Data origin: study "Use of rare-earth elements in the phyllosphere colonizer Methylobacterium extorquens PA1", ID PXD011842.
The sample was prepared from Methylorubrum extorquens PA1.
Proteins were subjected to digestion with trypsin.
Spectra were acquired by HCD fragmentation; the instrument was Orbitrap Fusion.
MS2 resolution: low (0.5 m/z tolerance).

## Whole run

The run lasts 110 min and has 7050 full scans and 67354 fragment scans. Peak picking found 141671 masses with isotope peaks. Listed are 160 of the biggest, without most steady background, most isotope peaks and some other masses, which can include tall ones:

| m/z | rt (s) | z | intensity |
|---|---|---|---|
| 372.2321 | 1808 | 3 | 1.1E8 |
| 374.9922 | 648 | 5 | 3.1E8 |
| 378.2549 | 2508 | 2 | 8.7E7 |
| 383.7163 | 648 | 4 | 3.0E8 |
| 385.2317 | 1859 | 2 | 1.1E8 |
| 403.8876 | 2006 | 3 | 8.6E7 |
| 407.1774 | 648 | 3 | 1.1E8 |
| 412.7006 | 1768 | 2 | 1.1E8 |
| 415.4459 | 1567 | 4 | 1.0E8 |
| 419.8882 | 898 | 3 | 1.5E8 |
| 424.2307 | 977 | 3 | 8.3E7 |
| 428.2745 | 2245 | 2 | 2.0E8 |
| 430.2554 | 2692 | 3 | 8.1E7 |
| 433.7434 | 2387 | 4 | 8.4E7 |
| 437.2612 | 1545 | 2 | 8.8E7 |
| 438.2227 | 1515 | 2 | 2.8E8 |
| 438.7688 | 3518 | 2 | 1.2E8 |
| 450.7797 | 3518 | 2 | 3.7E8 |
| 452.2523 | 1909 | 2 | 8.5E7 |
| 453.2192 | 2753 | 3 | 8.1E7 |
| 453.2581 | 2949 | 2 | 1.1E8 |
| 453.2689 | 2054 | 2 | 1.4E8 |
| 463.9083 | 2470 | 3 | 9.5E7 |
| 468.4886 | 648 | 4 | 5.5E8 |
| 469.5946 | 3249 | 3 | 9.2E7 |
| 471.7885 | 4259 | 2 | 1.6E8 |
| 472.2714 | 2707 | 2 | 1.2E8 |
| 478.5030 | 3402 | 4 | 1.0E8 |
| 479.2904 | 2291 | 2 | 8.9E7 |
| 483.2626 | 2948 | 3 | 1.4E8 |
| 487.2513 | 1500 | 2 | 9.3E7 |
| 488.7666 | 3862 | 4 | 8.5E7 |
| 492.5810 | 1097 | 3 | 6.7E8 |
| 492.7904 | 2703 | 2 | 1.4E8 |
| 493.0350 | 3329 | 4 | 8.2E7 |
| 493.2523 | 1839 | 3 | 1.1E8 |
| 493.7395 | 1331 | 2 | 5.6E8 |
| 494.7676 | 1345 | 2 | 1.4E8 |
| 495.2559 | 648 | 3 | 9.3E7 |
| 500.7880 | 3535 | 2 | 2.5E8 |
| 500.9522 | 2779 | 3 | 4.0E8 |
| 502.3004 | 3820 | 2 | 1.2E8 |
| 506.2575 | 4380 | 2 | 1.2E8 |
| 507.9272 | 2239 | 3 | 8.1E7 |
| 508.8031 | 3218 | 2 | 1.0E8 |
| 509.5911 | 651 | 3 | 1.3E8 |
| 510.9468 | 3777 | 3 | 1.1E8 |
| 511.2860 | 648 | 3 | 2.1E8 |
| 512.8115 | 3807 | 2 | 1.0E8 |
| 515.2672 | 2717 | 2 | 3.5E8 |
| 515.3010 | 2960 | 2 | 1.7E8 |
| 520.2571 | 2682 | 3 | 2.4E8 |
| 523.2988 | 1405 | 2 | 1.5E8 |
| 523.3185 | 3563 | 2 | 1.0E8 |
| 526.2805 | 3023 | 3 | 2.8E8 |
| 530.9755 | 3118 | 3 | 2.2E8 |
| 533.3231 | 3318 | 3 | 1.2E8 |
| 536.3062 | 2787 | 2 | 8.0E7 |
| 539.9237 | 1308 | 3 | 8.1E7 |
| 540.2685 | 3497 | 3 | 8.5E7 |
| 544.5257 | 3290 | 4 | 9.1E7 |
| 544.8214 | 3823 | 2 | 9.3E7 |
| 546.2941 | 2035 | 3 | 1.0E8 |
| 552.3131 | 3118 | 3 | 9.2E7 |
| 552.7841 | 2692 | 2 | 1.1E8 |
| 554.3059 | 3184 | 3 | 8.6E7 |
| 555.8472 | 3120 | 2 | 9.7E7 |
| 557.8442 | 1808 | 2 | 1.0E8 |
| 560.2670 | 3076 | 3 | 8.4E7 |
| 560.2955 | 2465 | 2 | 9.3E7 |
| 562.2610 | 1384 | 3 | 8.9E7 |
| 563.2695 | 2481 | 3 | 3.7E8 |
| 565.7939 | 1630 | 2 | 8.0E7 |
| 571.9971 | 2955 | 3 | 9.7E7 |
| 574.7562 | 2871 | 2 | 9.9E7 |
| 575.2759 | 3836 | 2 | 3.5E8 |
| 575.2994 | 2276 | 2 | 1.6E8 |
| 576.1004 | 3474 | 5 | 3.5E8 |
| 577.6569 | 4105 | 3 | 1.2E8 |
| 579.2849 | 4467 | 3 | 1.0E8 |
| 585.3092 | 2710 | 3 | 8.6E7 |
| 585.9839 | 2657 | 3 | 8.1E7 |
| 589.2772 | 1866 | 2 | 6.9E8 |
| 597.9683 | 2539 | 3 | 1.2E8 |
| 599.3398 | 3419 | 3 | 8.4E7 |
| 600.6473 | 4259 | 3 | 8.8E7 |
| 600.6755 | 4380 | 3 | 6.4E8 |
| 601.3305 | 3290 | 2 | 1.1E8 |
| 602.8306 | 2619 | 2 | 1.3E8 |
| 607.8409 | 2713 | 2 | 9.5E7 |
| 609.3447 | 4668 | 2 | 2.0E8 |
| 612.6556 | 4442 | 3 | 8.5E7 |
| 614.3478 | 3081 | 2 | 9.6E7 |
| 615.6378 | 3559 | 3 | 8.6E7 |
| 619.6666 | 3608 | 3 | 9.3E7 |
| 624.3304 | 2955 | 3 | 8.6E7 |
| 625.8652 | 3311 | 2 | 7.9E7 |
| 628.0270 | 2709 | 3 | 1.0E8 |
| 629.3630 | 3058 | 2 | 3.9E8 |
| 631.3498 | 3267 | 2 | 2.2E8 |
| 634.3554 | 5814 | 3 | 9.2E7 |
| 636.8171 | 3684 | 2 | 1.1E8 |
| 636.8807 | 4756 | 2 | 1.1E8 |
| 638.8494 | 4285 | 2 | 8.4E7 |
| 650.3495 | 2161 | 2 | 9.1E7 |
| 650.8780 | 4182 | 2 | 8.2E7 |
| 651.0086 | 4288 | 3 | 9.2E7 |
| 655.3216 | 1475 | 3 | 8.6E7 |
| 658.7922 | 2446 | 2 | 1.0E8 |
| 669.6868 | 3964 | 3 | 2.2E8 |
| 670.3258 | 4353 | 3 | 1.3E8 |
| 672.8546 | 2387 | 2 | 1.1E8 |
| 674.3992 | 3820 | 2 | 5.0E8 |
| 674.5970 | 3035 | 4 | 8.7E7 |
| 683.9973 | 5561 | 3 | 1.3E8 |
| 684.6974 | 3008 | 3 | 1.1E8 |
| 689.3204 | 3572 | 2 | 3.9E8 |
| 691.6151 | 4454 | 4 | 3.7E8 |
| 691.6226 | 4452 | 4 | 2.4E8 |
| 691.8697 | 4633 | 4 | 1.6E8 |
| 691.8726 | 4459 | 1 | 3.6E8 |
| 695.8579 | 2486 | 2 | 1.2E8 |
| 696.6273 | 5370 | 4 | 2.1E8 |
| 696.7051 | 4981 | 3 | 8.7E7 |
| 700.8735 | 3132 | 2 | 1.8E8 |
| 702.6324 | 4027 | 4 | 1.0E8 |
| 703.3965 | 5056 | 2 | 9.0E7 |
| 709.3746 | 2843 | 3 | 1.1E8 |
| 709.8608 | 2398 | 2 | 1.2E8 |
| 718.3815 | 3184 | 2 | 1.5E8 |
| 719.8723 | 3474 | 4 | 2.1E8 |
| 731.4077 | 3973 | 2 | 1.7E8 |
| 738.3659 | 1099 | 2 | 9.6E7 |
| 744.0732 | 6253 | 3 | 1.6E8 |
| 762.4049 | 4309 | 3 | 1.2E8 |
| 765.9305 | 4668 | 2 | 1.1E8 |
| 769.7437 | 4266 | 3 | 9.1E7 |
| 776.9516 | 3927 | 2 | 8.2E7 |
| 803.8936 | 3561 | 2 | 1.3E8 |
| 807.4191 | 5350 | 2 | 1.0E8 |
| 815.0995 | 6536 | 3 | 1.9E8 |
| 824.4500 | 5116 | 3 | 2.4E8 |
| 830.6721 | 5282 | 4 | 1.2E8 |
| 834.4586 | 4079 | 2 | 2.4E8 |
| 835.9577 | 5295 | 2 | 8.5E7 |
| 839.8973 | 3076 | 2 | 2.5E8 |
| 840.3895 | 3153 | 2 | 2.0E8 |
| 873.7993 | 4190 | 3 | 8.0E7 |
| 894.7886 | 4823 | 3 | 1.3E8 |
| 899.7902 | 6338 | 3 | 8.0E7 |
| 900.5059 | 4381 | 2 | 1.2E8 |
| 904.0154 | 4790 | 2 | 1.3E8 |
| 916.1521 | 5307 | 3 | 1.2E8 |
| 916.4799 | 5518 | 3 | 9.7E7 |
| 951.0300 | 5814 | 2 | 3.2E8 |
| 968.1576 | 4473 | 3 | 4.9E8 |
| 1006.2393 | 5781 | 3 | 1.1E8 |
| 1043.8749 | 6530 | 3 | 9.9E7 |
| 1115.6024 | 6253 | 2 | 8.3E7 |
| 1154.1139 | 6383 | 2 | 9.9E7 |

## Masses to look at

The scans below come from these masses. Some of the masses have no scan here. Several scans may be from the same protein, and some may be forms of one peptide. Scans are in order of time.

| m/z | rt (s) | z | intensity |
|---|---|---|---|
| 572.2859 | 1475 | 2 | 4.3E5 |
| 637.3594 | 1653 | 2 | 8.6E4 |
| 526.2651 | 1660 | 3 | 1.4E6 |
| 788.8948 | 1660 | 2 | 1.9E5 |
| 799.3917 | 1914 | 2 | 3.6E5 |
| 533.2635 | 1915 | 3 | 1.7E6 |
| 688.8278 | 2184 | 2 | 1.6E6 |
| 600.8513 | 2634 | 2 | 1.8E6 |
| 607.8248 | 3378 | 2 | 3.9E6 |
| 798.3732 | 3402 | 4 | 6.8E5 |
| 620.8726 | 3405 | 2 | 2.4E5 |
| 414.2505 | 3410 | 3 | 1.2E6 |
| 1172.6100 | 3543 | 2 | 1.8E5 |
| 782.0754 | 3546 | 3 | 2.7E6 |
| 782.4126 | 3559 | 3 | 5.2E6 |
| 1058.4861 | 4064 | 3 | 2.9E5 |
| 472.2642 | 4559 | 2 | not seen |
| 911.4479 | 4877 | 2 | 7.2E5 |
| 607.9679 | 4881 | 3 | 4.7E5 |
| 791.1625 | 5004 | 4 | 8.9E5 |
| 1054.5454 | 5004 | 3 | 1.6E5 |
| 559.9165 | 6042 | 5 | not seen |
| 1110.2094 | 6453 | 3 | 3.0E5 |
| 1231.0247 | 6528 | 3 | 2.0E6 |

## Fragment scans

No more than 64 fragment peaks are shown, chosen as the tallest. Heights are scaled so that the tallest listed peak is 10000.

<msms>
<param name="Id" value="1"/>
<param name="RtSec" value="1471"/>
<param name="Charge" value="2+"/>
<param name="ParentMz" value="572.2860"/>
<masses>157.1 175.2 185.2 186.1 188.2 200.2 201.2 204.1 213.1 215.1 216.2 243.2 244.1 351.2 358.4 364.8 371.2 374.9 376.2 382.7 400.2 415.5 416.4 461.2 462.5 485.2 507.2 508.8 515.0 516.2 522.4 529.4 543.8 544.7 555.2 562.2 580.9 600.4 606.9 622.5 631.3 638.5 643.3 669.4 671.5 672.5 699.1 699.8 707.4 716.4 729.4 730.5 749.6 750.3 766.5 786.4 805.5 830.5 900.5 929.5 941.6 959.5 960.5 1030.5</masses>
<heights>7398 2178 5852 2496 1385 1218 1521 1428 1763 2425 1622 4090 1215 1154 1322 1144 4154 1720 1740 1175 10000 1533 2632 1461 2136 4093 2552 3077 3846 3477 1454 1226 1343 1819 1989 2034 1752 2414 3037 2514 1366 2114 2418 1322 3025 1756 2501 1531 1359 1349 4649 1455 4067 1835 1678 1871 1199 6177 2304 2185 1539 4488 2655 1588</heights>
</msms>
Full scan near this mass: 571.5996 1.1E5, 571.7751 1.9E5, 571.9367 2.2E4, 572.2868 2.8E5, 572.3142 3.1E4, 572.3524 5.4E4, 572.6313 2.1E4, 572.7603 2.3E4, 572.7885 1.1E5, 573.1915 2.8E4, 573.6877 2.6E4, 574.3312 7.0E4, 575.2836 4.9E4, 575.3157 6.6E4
Peptide call: LAETEDNPVR
Assignment confidence: near certain, 99%
Protein: NUDIX domain-containing protein (BK022_14200, A0A1S1NZJ9, Methylorubrum extorquens)
Assignments: a(2) or y(1)-H2O = 157.1; y(1) = 175.2; b(2) = 185.2; y(3) = 371.2; y(4) = 485.2; y(5) = 600.4; y(6) = 729.4; y(6) M+1 = 730.5; y(7) = 830.5; y(8) = 959.5; y(8) M+1 = 960.5; y(9) = 1030.5

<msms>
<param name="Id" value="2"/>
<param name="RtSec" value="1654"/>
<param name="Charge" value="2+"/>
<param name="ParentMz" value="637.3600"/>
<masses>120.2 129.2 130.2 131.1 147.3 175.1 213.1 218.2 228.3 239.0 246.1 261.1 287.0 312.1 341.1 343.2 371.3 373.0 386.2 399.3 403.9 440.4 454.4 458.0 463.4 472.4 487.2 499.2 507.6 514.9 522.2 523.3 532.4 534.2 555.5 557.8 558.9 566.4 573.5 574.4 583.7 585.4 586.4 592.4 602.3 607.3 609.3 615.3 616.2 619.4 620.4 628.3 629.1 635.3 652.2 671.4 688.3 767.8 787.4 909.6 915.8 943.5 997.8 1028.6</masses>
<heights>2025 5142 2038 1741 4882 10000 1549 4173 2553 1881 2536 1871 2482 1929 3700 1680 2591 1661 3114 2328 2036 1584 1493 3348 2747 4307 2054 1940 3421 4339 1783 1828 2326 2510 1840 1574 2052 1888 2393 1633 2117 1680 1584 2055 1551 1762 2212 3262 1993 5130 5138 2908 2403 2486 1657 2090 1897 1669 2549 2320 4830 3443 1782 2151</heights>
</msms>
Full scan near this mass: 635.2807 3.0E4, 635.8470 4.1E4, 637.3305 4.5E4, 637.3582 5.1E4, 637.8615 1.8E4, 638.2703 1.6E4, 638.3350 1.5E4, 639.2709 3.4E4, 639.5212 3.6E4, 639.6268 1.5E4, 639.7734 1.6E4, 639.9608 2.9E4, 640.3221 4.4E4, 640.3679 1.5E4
Peptide call: ALSVTSSLTPAAR
Assignment confidence: toss-up, 40%
Not ruled out: EATRMVARALR, long shot, 10%
Protein: Uncharacterized protein (Mchl_4000, B7KYQ3, Methylorubrum extorquens), if the peptide is right
Assignments (first sequence): y(1) = 175.1; y(2) = 246.1; a(4) = 343.2; b(4) = 371.3; b(5) = 472.4; b(11) = 1028.6

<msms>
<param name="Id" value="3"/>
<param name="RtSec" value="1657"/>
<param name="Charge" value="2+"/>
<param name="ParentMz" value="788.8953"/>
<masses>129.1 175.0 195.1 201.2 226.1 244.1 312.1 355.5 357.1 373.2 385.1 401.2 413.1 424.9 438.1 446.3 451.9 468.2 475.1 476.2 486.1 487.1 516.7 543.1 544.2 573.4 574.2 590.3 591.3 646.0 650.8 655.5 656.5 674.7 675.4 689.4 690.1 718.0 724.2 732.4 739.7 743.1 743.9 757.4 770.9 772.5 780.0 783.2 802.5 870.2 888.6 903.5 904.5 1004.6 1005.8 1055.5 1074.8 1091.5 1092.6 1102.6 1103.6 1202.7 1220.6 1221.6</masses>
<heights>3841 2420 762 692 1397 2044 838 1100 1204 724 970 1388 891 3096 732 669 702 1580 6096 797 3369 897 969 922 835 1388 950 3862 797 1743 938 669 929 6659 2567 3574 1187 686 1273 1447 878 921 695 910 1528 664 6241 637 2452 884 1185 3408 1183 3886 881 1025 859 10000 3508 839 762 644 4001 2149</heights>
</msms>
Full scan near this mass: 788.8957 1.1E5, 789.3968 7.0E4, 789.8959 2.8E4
Peptide call: IDKESTTIVDGAGDR
Assignment confidence: near certain, 99%
Protein: Chaperonin GroEL (groL, A0AAX3WAC8, Methylorubrum extorquens)
Assignments: y(1) = 175.0; a(2) = 201.2; b(3) = 357.1; y(4)-NH3 = 401.2; b(4)-H2O = 468.2; y(5) = 475.1; y(5) M+1 = 476.2; b(4) = 486.1; b(4) M+1 = 487.1; b(5) = 573.4; y(6) = 590.3; y(6) M+1 = 591.3; b(6)-H2O = 656.5; y(13)++ = 674.7; y(7) = 689.4; y(14)++ = 732.4; b(7)-H2O = 757.4; precursor-H2O++ = 780.0; y(8) = 802.5; b(8) = 888.6; y(9) = 903.5; y(9) M+1 = 904.5; y(10) = 1004.6; y(11) = 1091.5; y(11) M+1 = 1092.6; b(10) = 1102.6; y(12) = 1220.6; y(12) M+1 = 1221.6

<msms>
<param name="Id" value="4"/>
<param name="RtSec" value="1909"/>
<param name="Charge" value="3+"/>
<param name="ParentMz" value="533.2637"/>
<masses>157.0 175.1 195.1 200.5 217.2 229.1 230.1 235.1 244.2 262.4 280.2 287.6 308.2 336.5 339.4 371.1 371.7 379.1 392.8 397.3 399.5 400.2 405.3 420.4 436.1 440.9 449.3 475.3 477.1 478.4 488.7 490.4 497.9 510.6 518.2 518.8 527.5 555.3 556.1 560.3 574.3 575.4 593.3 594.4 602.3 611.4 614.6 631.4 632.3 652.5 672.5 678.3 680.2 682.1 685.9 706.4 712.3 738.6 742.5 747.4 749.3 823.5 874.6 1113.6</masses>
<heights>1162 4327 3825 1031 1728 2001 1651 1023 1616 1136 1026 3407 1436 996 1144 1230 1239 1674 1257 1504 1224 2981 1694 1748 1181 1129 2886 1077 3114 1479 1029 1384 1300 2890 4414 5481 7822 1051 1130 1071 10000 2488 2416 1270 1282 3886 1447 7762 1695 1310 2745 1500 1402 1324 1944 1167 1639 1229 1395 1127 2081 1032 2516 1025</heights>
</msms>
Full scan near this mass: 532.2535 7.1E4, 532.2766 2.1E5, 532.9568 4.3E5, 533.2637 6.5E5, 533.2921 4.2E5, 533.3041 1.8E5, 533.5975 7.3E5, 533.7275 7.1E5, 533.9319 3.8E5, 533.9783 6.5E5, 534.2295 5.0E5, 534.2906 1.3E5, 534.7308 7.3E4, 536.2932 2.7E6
Peptide call: GHLAMTIDQGPSQSR
Assignment confidence: near certain, 99%
Protein: Hsp33 family molecular chaperone (BK022_00675, A0A1S1P5E0, Methylorubrum extorquens)
Assignments: y(1) = 175.1; b(2) = 195.1; y(2)-H2O = 244.2; a(3) = 280.2; y(5)++ = 287.6; b(3) = 308.2; b(4) = 379.1; b(8)++ = 420.4; y(4) = 477.1; precursor-H2O+++ = 527.5; y(5) = 574.3; y(5) M+1 = 575.4; b(6)-H2O = 593.3; b(6) = 611.4; y(6) = 631.4; y(6) M+1 = 632.3; b(7)-H2O = 706.4; b(14)++ = 712.3; y(8) = 874.6

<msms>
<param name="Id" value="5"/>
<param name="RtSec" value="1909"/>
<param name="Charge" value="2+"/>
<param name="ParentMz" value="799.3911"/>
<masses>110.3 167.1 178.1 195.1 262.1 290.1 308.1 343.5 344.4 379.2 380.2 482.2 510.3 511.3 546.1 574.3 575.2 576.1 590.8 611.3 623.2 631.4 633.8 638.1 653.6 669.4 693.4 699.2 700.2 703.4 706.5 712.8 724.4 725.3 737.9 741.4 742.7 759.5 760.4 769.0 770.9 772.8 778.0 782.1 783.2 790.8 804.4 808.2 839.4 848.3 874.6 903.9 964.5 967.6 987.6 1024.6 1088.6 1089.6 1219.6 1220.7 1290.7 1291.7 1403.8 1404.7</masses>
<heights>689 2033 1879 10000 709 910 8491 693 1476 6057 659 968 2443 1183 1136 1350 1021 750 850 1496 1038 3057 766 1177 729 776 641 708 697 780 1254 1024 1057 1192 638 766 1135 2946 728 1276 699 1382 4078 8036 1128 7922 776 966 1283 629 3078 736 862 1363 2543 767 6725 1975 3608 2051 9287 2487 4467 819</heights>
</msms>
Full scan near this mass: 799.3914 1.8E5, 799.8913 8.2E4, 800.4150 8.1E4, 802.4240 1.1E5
The same neutral mass as scan 4, at another charge and at about the same time. Shared peaks include scan 4's b(2), b(3), b(4), b(6), y(5), y(6) and y(8).
Peptide call: GHLAMTIDQGPSQSR
Assignment confidence: near certain, 99%
Protein: Hsp33 family molecular chaperone (BK022_00675, A0A1S1P5E0, Methylorubrum extorquens)
Assignments: immonium H = 110.3; a(2) = 167.1; b(2)-NH3 = 178.1; b(2) = 195.1; y(2) = 262.1; b(3)-H2O = 290.1; b(3) = 308.1; b(4) = 379.2; b(5) = 510.3; y(5) = 574.3; b(6) = 611.3; y(6) = 631.4; y(13)-H2O++ = 693.4; b(7)-H2O = 706.5; b(7) = 724.4; y(7)-H2O = 741.4; y(7) = 759.5; y(7) M+1 = 760.4; y(14)++ = 770.9; precursor-H2O++ = 790.8; b(8) = 839.4; y(8) = 874.6; b(9) = 967.6; y(9) = 987.6; b(10) = 1024.6; y(10) = 1088.6; y(10) M+1 = 1089.6; y(11) = 1219.6; y(11) M+1 = 1220.7; y(12) = 1290.7; y(12) M+1 = 1291.7; y(13) = 1403.8; y(13) M+1 = 1404.7

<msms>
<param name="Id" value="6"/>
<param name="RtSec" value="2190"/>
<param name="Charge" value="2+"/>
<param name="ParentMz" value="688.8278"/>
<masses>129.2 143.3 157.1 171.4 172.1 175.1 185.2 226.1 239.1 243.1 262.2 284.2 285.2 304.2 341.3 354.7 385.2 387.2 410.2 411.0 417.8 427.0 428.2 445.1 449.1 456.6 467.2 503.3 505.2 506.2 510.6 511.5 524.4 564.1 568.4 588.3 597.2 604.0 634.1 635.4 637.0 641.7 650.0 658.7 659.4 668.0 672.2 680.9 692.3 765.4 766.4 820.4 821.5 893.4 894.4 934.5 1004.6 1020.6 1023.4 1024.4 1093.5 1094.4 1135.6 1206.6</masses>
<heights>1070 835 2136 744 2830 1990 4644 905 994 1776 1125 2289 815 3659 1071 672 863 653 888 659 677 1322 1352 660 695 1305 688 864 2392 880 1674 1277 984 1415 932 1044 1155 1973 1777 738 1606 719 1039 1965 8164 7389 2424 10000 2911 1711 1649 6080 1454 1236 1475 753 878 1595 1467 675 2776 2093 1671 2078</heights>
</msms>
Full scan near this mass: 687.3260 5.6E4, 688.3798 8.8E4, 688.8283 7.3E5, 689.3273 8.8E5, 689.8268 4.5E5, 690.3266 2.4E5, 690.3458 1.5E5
Peptide call: LAVAEQMEGGESR
Assignment confidence: near certain, 99%
Protein: Hsp33 family molecular chaperone (BK022_00675, A0A1S1P5E0, Methylorubrum extorquens)
Assignments: a(2) or y(1)-H2O = 157.1; y(1) = 175.1; b(2) = 185.2; y(2) = 262.2; b(3) = 284.2; b(5)-NH3 = 467.2; y(5) = 505.2; y(5) M+1 = 506.2; y(6) = 634.1; y(7) = 765.4; y(8) = 893.4; y(10) = 1093.5; y(10) M+1 = 1094.4

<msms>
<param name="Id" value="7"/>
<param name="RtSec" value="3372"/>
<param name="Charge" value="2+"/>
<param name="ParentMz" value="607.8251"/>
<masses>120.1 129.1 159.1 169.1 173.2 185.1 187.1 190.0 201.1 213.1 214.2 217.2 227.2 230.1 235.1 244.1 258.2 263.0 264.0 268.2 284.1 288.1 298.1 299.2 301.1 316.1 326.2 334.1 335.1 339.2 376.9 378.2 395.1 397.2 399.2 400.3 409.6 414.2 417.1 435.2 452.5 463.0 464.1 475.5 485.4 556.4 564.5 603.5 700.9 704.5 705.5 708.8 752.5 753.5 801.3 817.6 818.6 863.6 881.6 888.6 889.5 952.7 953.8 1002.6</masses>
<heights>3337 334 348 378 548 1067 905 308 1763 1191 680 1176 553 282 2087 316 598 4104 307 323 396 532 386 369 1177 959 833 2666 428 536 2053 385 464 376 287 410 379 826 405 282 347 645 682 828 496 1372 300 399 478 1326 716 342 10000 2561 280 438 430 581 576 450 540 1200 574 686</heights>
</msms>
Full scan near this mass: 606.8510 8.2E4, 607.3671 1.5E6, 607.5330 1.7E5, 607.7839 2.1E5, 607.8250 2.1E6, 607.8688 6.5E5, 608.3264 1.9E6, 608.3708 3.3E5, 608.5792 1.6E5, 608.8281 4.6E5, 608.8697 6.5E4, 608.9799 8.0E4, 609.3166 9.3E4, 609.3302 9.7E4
Peptide call: FDAEPVAALGPK
Assignment confidence: near certain, 99%
Protein: Hsp33 family molecular chaperone (BK022_00675, A0A1S1P5E0, Methylorubrum extorquens)
Assignments: y(1)-H2O = 129.1; y(2)-NH3 = 227.2; a(2) = 235.1; y(2) = 244.1; b(2) = 263.0; y(3)-NH3 = 284.1; y(3) = 301.1; b(3)-H2O = 316.1; b(3) = 334.1; y(8)++ = 376.9; y(4)-NH3 = 397.2; y(4) = 414.2; a(4) = 435.2; b(4) = 463.0; y(5) = 485.4; y(6) = 556.4; y(8) = 752.5; y(8) M+1 = 753.5; b(8) = 801.3; y(9)-H2O = 863.6; y(9) = 881.6; y(10) = 952.7; y(10) M+1 = 953.8

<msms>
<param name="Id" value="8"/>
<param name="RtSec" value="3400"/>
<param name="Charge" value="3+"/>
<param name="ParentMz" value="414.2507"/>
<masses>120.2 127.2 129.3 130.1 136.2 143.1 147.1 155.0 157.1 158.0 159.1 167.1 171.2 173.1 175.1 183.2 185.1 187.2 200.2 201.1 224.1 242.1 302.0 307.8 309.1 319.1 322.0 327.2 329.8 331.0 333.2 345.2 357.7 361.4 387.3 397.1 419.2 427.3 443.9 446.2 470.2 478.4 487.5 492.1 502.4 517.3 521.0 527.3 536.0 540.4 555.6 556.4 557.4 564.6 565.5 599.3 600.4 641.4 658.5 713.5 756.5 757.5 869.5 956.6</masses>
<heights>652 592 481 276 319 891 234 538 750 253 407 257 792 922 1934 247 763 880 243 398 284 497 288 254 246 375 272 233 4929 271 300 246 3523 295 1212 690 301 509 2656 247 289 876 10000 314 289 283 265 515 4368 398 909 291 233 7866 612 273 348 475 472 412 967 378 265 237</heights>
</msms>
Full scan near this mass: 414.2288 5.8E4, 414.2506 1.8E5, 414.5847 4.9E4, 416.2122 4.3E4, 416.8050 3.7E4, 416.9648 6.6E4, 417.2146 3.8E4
Peptide call: LGPSIDTILRR
Assignment confidence: near certain, 99%
Protein: Hsp33 family molecular chaperone (BK022_00675, A0A1S1P5E0, Methylorubrum extorquens)
Assignments: a(2) = 143.1; b(2) = 171.2; y(1) = 175.1; y(5)++ = 329.8; y(9)+++ = 357.7; y(6)++ = 387.3; y(7)++ = 443.9; y(8)-H2O++ = 478.4; y(8)++ = 487.5; y(9)++ = 536.0; y(10)-H2O++ = 555.6; y(10)++ = 564.6; y(5) = 658.5; y(6)-NH3 = 756.5; y(6)-NH3 M+1 = 757.5

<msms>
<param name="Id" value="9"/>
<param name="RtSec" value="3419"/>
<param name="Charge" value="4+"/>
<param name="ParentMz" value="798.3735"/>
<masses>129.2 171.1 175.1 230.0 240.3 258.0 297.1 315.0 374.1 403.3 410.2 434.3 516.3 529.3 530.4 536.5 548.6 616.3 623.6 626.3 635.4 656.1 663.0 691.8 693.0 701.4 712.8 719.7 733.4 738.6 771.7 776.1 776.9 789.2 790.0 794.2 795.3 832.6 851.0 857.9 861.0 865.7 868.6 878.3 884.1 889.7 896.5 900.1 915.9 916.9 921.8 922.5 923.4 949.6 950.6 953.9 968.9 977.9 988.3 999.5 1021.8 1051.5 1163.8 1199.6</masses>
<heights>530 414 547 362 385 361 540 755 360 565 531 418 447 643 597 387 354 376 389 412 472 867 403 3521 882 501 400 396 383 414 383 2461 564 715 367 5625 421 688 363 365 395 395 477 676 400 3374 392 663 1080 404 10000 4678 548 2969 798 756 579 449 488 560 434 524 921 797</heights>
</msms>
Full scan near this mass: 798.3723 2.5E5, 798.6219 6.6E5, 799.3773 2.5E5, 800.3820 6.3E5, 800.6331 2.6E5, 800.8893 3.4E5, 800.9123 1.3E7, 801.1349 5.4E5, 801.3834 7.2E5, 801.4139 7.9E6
Peptide call: QADLPPGDAPEGHEILTGGTRDDDAWTEAR
Assignment confidence: very likely, 90%
Protein: Hsp33 family molecular chaperone (BK022_00675, A0A1S1P5E0, Methylorubrum extorquens)
Assignments: y(1) = 175.1; b(3)-H2O = 297.1; b(3) = 315.0; b(4)-H2O = 410.2; y(6) = 733.4; y(26)-H2O+++ = 915.9; y(26)+++ = 921.8; y(21)++ = 1163.8

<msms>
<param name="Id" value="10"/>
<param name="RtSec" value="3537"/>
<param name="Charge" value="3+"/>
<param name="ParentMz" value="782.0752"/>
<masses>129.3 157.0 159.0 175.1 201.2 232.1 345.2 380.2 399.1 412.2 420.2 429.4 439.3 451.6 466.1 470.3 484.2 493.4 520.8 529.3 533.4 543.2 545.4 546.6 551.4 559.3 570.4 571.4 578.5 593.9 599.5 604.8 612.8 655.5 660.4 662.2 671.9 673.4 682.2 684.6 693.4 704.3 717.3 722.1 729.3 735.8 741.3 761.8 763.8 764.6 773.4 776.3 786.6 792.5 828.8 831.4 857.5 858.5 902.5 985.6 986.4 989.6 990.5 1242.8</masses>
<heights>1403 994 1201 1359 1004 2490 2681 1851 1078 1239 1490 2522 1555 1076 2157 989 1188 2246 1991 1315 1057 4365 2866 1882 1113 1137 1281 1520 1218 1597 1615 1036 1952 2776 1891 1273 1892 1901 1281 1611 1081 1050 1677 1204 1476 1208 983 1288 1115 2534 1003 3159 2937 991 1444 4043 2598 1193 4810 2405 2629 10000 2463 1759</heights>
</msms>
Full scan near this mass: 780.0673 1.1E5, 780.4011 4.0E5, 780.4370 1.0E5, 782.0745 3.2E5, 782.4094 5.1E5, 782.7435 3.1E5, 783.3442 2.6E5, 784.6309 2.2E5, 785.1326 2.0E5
Peptide call: KVTASDAIAQVGTISANGDAEIGR
Assignment confidence: near certain, 99%
Protein: Chaperonin GroEL (groL, A0AAX3WAC8, Methylorubrum extorquens)
Assignments: y(1) = 175.1; y(2) = 232.1; y(3) = 345.2; b(9)++ = 429.4; b(10)++ = 493.4; b(11)++ = 543.2; y(5) = 545.4; b(12)++ = 571.4; b(7)-H2O = 655.5; y(6) = 660.4; b(7) = 673.4; y(7) = 717.3; b(15)++ = 722.1; precursor-H2O+++ = 776.3; b(8) = 786.6; y(8) = 831.4; b(9) = 857.5; b(9) M+1 = 858.5; y(9) = 902.5; b(10) = 985.6; y(10) = 989.6; y(10) M+1 = 990.5; b(13) = 1242.8

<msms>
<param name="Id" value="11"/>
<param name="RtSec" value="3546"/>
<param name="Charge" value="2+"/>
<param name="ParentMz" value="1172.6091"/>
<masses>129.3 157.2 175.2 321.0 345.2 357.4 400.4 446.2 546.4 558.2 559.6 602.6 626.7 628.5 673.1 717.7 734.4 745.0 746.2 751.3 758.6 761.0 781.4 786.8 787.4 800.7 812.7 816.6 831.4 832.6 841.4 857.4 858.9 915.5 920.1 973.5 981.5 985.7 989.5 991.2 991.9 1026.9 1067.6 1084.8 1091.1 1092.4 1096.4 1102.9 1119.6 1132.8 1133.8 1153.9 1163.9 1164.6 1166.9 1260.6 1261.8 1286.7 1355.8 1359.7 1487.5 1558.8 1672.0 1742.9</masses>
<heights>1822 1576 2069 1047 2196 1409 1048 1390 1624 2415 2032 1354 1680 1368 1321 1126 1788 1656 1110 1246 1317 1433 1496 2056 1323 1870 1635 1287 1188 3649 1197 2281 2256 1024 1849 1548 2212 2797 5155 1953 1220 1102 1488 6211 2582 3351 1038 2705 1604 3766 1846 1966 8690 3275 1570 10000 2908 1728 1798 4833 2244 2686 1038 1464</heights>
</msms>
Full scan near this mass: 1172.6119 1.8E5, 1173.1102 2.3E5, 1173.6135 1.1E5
The same neutral mass as scan 10, in a different charge state and at about the same time. Recurring here: that scan's b(9), b(10), y(1), y(3), y(8) and y(10).
Peptide call: KVTASDAIAQVGTISANGDAEIGR
Assignment confidence: near certain, 99%
Protein: Chaperonin GroEL (groL, A0AAX3WAC8, Methylorubrum extorquens)
Assignments: y(1)-H2O = 157.2; y(1) = 175.2; y(3) = 345.2; b(4) = 400.4; b(6) or y(12)++ = 602.6; a(8) = 758.6; y(8) = 831.4; b(9) = 857.4; b(10) = 985.7; y(10) = 989.5; b(11)-NH3 = 1067.6; b(11) = 1084.8; precursor-H2O++ = 1163.9; precursor-NH3++ = 1164.6; y(13) = 1260.6; b(14) = 1355.8; y(14) = 1359.7; y(16) = 1558.8; y(17) = 1672.0; y(18) = 1742.9

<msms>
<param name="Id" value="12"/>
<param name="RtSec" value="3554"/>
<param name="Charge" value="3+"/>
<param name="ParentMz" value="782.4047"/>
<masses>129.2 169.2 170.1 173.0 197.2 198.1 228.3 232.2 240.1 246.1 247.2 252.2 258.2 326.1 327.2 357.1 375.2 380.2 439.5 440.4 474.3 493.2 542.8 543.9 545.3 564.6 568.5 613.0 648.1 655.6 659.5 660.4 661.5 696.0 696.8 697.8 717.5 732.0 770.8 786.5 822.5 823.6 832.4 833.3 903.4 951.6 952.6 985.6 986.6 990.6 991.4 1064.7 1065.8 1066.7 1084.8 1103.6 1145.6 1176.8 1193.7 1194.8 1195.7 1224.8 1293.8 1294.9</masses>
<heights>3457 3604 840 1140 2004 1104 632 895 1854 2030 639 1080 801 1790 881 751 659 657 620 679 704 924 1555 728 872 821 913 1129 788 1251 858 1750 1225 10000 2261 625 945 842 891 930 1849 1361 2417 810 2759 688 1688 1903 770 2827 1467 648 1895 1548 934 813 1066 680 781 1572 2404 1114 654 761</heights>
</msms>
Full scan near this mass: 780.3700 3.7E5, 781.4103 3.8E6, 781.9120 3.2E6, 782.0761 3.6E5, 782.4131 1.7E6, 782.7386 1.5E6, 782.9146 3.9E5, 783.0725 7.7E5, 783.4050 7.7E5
Against scan 10, the neutral mass is about 0.99 Da heavier. The peaks in common include scan 10's b(8), b(10), b(10)++, b(11)++, y(2), y(5), y(6) and y(7).
Peptide call: KVTASDAIAQVGTISAN[Deamidated]GDAEIGR
Assignment confidence: near certain, 98%
Protein: Chaperonin GroEL (groL, A0AAX3WAC8, Methylorubrum extorquens)
Assignments: b(2) = 228.3; y(2) = 232.2; y(4) = 474.3; b(10)++ = 493.2; b(11)++ = 542.8; y(5) = 545.3; b(13)-H2O++ = 613.0; y(6) = 660.4; y(7) = 717.5; b(8) = 786.5; y(8) = 832.4; y(8) M+1 = 833.3; y(9) = 903.4; b(10) = 985.6; b(10) M+1 = 986.6; y(10) = 990.6; y(10) M+1 = 991.4; b(11) = 1084.8; y(11) = 1103.6

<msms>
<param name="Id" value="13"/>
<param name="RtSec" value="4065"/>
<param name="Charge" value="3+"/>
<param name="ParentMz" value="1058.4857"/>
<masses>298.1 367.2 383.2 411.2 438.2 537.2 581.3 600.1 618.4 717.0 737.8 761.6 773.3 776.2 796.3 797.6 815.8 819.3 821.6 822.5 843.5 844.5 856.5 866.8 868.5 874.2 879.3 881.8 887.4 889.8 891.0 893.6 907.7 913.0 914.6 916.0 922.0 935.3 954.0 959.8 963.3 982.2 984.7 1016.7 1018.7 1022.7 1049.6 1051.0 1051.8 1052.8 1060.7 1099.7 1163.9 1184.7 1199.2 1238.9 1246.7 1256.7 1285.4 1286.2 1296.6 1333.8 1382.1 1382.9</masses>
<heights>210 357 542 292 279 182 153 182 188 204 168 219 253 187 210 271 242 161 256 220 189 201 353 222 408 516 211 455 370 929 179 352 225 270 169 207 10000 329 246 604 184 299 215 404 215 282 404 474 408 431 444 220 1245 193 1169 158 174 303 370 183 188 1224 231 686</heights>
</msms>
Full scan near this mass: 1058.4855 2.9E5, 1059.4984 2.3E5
Peptide call: [Gln->pyro-Glu]-QADLPPGDAPEGHEILTGGTRDDDAWTEAR
Assignment confidence: very likely, 90%
Protein: Hsp33 family molecular chaperone (BK022_00675, A0A1S1P5E0, Methylorubrum extorquens)
Assignments: b(3) = 298.1; y(6)++ = 367.2; b(4) = 411.2; y(25)+++ = 889.8; y(26)+++ = 922.0; y(21)++ or b(23)++ = 1163.9; y(22)++ = 1199.2; y(24)++ = 1285.4; y(25)++ = 1333.8; y(26)++ = 1382.1

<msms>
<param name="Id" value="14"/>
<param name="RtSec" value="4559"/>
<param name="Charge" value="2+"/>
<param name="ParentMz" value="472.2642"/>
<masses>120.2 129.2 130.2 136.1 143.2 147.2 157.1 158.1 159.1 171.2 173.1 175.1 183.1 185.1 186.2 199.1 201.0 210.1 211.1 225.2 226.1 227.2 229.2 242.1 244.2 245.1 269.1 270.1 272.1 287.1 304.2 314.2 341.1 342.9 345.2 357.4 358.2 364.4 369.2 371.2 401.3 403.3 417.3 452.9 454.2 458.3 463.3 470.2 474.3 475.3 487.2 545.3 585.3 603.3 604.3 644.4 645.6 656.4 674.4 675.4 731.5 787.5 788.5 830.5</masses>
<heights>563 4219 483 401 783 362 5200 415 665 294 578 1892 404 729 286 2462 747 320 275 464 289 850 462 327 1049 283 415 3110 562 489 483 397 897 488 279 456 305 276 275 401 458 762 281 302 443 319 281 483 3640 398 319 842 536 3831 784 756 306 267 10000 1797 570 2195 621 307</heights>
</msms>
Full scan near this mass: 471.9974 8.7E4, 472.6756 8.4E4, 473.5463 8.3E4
Peptide call: [Carbamyl]-LIAEAVER
Assignment confidence: very likely, 90%
Protein: Chaperonin GroEL (groL, A0AAX3WAC8, Methylorubrum extorquens)
Assignments: a(1) = 129.2; b(1) = 157.1; y(1) = 175.1; a(2) = 242.1; b(2) = 270.1; y(2)-NH3 = 287.1; y(2) = 304.2; b(3) = 341.1; y(3) = 403.3; b(4) = 470.2; y(4) = 474.3; y(4) M+1 = 475.3; y(5)-H2O = 585.3; y(5) = 603.3; y(5) M+1 = 604.3; y(6)-H2O = 656.4; y(6) = 674.4; y(6) M+1 = 675.4; y(7) = 787.5; y(7) M+1 = 788.5

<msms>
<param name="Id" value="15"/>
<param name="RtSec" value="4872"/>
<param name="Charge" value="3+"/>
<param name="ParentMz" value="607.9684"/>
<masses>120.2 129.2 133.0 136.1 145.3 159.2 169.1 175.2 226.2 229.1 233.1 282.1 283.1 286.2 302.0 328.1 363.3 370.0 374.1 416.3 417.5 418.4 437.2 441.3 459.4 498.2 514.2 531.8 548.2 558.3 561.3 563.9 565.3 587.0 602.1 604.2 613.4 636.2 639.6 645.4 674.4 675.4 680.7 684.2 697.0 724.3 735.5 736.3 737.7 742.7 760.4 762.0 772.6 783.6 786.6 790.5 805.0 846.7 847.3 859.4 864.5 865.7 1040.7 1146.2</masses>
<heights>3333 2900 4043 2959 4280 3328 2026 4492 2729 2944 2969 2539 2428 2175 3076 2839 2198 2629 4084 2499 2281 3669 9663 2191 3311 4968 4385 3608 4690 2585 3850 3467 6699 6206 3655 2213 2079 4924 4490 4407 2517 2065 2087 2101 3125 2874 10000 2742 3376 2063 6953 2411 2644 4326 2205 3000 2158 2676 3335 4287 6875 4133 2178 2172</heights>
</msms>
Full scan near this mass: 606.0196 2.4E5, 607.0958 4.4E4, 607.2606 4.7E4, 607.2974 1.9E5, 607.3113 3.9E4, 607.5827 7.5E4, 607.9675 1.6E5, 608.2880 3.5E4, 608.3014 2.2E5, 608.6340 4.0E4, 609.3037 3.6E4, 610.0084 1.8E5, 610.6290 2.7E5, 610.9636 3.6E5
Peptide call: TAETELDVVEGLQFDR
Assignment confidence: near certain, 99%
Protein: Chaperonin GroEL (groL, A0AAX3WAC8, Methylorubrum extorquens)
Assignments: immonium F = 120.2; y(1) = 175.2; b(3) = 302.0; y(3) = 437.2; b(5)-H2O = 514.2; y(9)++ = 531.8; b(11)-H2O++ = 563.9; y(4) = 565.3; precursor-H2O+++ = 602.1; b(6) = 645.4; y(6) = 735.5; y(6) M+1 = 736.3; b(7) = 760.4; b(8) = 859.4; y(7) = 864.5

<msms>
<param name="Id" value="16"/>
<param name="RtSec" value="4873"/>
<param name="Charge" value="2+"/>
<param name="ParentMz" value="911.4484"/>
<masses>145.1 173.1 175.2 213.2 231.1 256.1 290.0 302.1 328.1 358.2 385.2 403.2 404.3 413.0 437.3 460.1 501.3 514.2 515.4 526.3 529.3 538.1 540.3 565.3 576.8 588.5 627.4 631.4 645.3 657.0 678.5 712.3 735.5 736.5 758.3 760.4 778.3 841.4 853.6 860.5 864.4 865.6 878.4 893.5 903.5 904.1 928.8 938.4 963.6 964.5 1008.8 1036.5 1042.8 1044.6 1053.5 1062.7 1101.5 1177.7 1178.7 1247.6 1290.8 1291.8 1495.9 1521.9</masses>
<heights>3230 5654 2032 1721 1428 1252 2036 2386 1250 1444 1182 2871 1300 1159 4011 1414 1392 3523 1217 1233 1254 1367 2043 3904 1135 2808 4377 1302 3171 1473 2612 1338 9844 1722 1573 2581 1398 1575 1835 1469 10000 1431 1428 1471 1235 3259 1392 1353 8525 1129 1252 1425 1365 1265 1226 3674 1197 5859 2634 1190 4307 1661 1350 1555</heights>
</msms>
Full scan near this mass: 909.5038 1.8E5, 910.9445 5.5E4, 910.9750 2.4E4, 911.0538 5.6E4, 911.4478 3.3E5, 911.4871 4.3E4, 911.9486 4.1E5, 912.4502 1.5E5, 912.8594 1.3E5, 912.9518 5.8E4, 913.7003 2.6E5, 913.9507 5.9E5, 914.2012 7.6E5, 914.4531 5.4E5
Same neutral mass as scan 15, at another charge and at about the same time. The peaks in common include scan 15's b(3), b(6), b(7), y(1), y(3), y(4), y(6) and y(7).
Peptide call: TAETELDVVEGLQFDR
Assignment confidence: near certain, 99%
Protein: Chaperonin GroEL (groL, A0AAX3WAC8, Methylorubrum extorquens)
Assignments: a(2) = 145.1; b(2) = 173.1; y(1) = 175.2; b(3) = 302.1; b(4)-H2O = 385.2; b(4) = 403.2; y(3) = 437.3; b(5)-H2O = 514.2; b(5)-H2O M+1 = 515.4; y(4) = 565.3; b(6)-H2O = 627.4; b(6) = 645.3; y(5) = 678.5; y(6) = 735.5; y(6) M+1 = 736.5; b(7) = 760.4; b(8)-H2O = 841.4; y(7) = 864.4; y(7) M+1 = 865.6; y(8) = 963.6; y(8) M+1 = 964.5; y(9)-H2O = 1044.6; y(9) = 1062.7; y(10) = 1177.7; y(10) M+1 = 1178.7; y(11) = 1290.8; y(11) M+1 = 1291.8

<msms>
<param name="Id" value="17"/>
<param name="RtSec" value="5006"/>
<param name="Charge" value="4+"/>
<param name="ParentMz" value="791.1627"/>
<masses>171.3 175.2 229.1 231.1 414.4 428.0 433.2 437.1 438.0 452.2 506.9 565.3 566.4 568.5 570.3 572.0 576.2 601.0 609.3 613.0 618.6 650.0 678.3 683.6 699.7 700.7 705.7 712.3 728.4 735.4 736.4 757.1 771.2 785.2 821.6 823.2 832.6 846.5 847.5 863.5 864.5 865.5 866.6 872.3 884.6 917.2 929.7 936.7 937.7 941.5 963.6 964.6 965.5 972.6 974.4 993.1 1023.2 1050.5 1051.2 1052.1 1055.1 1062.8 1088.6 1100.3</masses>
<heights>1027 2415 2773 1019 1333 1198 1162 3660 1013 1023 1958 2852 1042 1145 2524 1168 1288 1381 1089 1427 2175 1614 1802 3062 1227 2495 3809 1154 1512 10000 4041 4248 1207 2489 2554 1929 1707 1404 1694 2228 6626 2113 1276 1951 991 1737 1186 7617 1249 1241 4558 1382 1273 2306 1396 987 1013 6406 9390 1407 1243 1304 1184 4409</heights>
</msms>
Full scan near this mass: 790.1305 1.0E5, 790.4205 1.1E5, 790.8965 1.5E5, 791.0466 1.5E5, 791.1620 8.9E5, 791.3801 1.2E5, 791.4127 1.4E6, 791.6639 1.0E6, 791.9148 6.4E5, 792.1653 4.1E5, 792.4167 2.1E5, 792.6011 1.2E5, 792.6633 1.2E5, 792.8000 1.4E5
Relative to scan 15, the neutral mass is about 1339.74 Da heavier. Shared peaks include that scan's y(1), y(3), y(4), y(6) and y(7).
Peptide call: VGKEGVITVEEAKTAETELDVVEGLQFDR
Assignment confidence: near certain, 99%
Protein: Chaperonin GroEL (groL, A0AAX3WAC8, Methylorubrum extorquens)
Assignments: y(1) = 175.2; b(4) = 414.4; y(3) = 437.1; y(3) M+1 = 438.0; b(10)++ = 506.9; y(4) = 565.3; y(4) M+1 = 566.4; b(6) = 570.3; y(5) = 678.3; b(7) = 683.6; y(6) = 735.4; y(6) M+1 = 736.4; b(15)++ = 757.1; b(16)++ = 821.6; y(7)-H2O = 846.5; y(7)-NH3 = 847.5; y(7) = 864.5; y(7) M+1 = 865.5; b(17)++ = 872.3; b(18)++ = 936.7; y(8) = 963.6; y(8) M+1 = 964.6; b(19)++ = 993.1; b(20)++ = 1050.5; y(9) = 1062.8; b(21)++ = 1100.3

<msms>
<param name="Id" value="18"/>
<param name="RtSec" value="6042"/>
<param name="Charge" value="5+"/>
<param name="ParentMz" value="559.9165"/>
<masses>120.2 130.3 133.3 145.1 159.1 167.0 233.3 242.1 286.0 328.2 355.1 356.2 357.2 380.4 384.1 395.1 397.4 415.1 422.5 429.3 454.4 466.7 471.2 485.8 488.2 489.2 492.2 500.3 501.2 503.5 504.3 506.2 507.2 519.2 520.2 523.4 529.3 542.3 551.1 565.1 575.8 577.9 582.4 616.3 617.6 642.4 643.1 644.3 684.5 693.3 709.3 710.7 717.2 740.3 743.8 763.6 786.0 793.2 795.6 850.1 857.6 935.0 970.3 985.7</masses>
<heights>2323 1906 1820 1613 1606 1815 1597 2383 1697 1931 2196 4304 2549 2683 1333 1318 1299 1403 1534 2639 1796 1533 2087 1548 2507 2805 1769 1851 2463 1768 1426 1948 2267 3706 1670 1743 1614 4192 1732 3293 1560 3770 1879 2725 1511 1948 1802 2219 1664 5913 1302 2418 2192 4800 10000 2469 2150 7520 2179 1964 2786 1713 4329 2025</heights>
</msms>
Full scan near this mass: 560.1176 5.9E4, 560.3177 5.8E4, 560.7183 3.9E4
Peptide call: TALQDAASVAGLLVTTEALIAERPKEK
Assignment confidence: near certain, 99%
Protein: Chaperonin GroEL (groL, A0AAX3WAC8, Methylorubrum extorquens)
Assignments: a(2) = 145.1; b(3) = 286.0; y(4) = 501.2; b(5) = 529.3; y(9)++ = 542.3; y(10)++ = 577.9; y(12)++ = 693.3; b(8)-H2O = 740.3; y(13)++ = 743.8; y(14)++ = 793.2; y(7) or b(9) = 857.6; y(17)++ = 935.0; y(18)++ or b(20)++ = 970.3; b(11) = 985.7

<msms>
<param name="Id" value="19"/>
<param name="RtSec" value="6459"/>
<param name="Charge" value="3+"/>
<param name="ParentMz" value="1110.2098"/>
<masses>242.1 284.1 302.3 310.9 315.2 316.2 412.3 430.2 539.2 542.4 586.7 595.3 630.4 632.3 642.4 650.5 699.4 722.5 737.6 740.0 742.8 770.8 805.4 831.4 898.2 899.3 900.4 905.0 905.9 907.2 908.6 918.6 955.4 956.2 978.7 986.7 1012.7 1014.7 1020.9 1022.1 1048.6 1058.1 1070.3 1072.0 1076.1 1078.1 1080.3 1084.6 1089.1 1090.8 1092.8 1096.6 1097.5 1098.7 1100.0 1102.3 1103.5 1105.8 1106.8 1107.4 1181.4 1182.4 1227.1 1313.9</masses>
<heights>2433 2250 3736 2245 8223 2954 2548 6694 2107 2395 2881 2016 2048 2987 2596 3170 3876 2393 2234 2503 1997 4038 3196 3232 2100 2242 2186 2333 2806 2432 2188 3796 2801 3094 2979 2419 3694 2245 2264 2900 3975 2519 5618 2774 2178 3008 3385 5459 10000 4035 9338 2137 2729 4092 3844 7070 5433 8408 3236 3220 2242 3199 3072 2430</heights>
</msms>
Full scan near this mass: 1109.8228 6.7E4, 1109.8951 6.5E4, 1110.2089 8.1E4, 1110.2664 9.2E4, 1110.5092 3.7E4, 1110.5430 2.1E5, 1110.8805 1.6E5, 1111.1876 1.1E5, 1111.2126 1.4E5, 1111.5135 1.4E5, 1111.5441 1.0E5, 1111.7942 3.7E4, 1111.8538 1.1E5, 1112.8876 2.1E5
Peptide call: VIENGSETFGFDAQTETYVDLIEAGIVDPAK
Assignment confidence: very likely, 90%
Protein: Chaperonin GroEL (groL, A0AAX3WAC8, Methylorubrum extorquens)
Assignments: y(3) = 315.2; y(4)-H2O = 412.3; y(4) = 430.2; y(6) = 642.4; y(7) = 699.4; b(17)-H2O++ = 905.0; y(17)-H2O++ = 908.6; b(18)-H2O++ = 986.7; y(10) = 1012.7

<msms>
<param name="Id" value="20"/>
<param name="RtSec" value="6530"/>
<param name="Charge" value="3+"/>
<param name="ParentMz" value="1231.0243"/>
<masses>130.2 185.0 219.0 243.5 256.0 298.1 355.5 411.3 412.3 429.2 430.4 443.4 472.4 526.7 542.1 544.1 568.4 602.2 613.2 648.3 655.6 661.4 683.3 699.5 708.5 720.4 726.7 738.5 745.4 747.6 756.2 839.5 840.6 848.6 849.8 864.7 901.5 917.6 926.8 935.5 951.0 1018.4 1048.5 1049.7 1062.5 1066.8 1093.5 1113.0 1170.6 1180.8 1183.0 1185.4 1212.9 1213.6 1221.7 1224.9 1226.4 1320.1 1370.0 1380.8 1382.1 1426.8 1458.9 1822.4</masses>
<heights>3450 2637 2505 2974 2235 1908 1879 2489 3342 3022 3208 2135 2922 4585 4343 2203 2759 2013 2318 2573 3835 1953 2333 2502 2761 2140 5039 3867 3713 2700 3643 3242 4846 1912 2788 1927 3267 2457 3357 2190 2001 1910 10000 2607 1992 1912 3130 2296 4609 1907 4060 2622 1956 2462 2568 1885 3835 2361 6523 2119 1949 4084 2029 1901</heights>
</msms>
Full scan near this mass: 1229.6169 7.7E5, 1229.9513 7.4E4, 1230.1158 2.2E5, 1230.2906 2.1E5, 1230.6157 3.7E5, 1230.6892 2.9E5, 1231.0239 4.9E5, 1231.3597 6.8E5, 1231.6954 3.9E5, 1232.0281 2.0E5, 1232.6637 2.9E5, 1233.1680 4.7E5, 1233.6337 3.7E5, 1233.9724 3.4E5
Peptide call: AILEDIAILTN[Deamidated]GQTISEDLGIKLENVSLPLLGQAK
Assignment confidence: toss-up, 55%
Not ruled out: AILEDIAILTNGQTISEDLGIKLENVSLPLLGQAK picked at isotope +1, long shot, 25%
Protein: Chaperonin GroEL (groL, A0AAX3WAC8, Methylorubrum extorquens), if the peptide is right
Assignments (first sequence): b(3) = 298.1; b(6) = 655.6; b(7)-H2O or y(7)-H2O = 708.5; y(7) = 726.7; y(8) or b(8) = 839.5; y(16)++ = 840.6; y(9) = 926.8; y(20)++ = 1062.5; y(23)-H2O++ = 1224.9; y(25)++ = 1320.1; y(13) = 1382.1; y(27)++ or b(27)++ = 1426.8

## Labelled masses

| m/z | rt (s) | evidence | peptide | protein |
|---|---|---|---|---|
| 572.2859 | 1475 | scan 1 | LAETEDNPVR | NUDIX domain-containing protein (A0A1S1NZJ9) |
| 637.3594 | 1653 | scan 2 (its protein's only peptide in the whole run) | ALSVTSSLTPAAR (only a guess) | Uncharacterized protein (B7KYQ3), if the peptide is right (rests on one peptide) |
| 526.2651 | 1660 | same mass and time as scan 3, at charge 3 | IDKESTTIVDGAGDR | groL |
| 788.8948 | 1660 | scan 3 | IDKESTTIVDGAGDR | groL |
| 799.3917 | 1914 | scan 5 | GHLAMTIDQGPSQSR | Hsp33 family molecular chaperone (A0A1S1P5E0) |
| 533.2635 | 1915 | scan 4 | GHLAMTIDQGPSQSR | Hsp33 family molecular chaperone (A0A1S1P5E0) |
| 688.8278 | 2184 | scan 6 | LAVAEQMEGGESR | Hsp33 family molecular chaperone (A0A1S1P5E0) |
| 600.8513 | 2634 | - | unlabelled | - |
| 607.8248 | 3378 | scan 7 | FDAEPVAALGPK | Hsp33 family molecular chaperone (A0A1S1P5E0) |
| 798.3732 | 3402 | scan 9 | QADLPPGDAPEGHEILTGGTRDDDAWTEAR | Hsp33 family molecular chaperone (A0A1S1P5E0) |
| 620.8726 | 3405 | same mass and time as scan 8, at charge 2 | LGPSIDTILRR | Hsp33 family molecular chaperone (A0A1S1P5E0) |
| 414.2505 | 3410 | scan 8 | LGPSIDTILRR | Hsp33 family molecular chaperone (A0A1S1P5E0) |
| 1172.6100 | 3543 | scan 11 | KVTASDAIAQVGTISANGDAEIGR | groL |
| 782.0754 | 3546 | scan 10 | KVTASDAIAQVGTISANGDAEIGR | groL |
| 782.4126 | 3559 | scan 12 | KVTASDAIAQVGTISAN[Deamidated]GDAEIGR | groL |
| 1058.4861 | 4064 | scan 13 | [Gln->pyro-Glu]-QADLPPGDAPEGHEILTGGTRDDDAWTEAR | Hsp33 family molecular chaperone (A0A1S1P5E0) |
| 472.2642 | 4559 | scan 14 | [Carbamyl]-LIAEAVER | groL |
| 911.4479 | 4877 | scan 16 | TAETELDVVEGLQFDR | groL |
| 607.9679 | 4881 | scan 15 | TAETELDVVEGLQFDR | groL |
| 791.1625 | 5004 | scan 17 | VGKEGVITVEEAKTAETELDVVEGLQFDR | groL |
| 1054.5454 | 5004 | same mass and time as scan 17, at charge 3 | VGKEGVITVEEAKTAETELDVVEGLQFDR | groL |
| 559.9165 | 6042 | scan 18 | TALQDAASVAGLLVTTEALIAERPKEK | groL |
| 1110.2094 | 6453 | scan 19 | VIENGSETFGFDAQTETYVDLIEAGIVDPAK | groL |
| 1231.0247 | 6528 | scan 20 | AILEDIAILTN[Deamidated]GQTISEDLGIKLENVSLPLLGQAK (uncertain) | groL, if the peptide is right |

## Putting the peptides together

- Scans 3, 10, 11, 12, 14, 15, 16, 17, 18 and 19: 7 peptides of Chaperonin GroEL (groL, A0AAX3WAC8, Methylorubrum extorquens). These scans cover residues 137-197, 325-339, 469-499 and 503-529 of its 540 residues. Scan 20 may belong here too.
- Scans 4, 5, 6, 7, 8, 9 and 13: 5 peptides of Hsp33 family molecular chaperone (BK022_00675, A0A1S1P5E0, Methylorubrum extorquens). These scans cover residues 37-47, 107-118, 128-142, 174-186 and 206-235 of its 335 residues.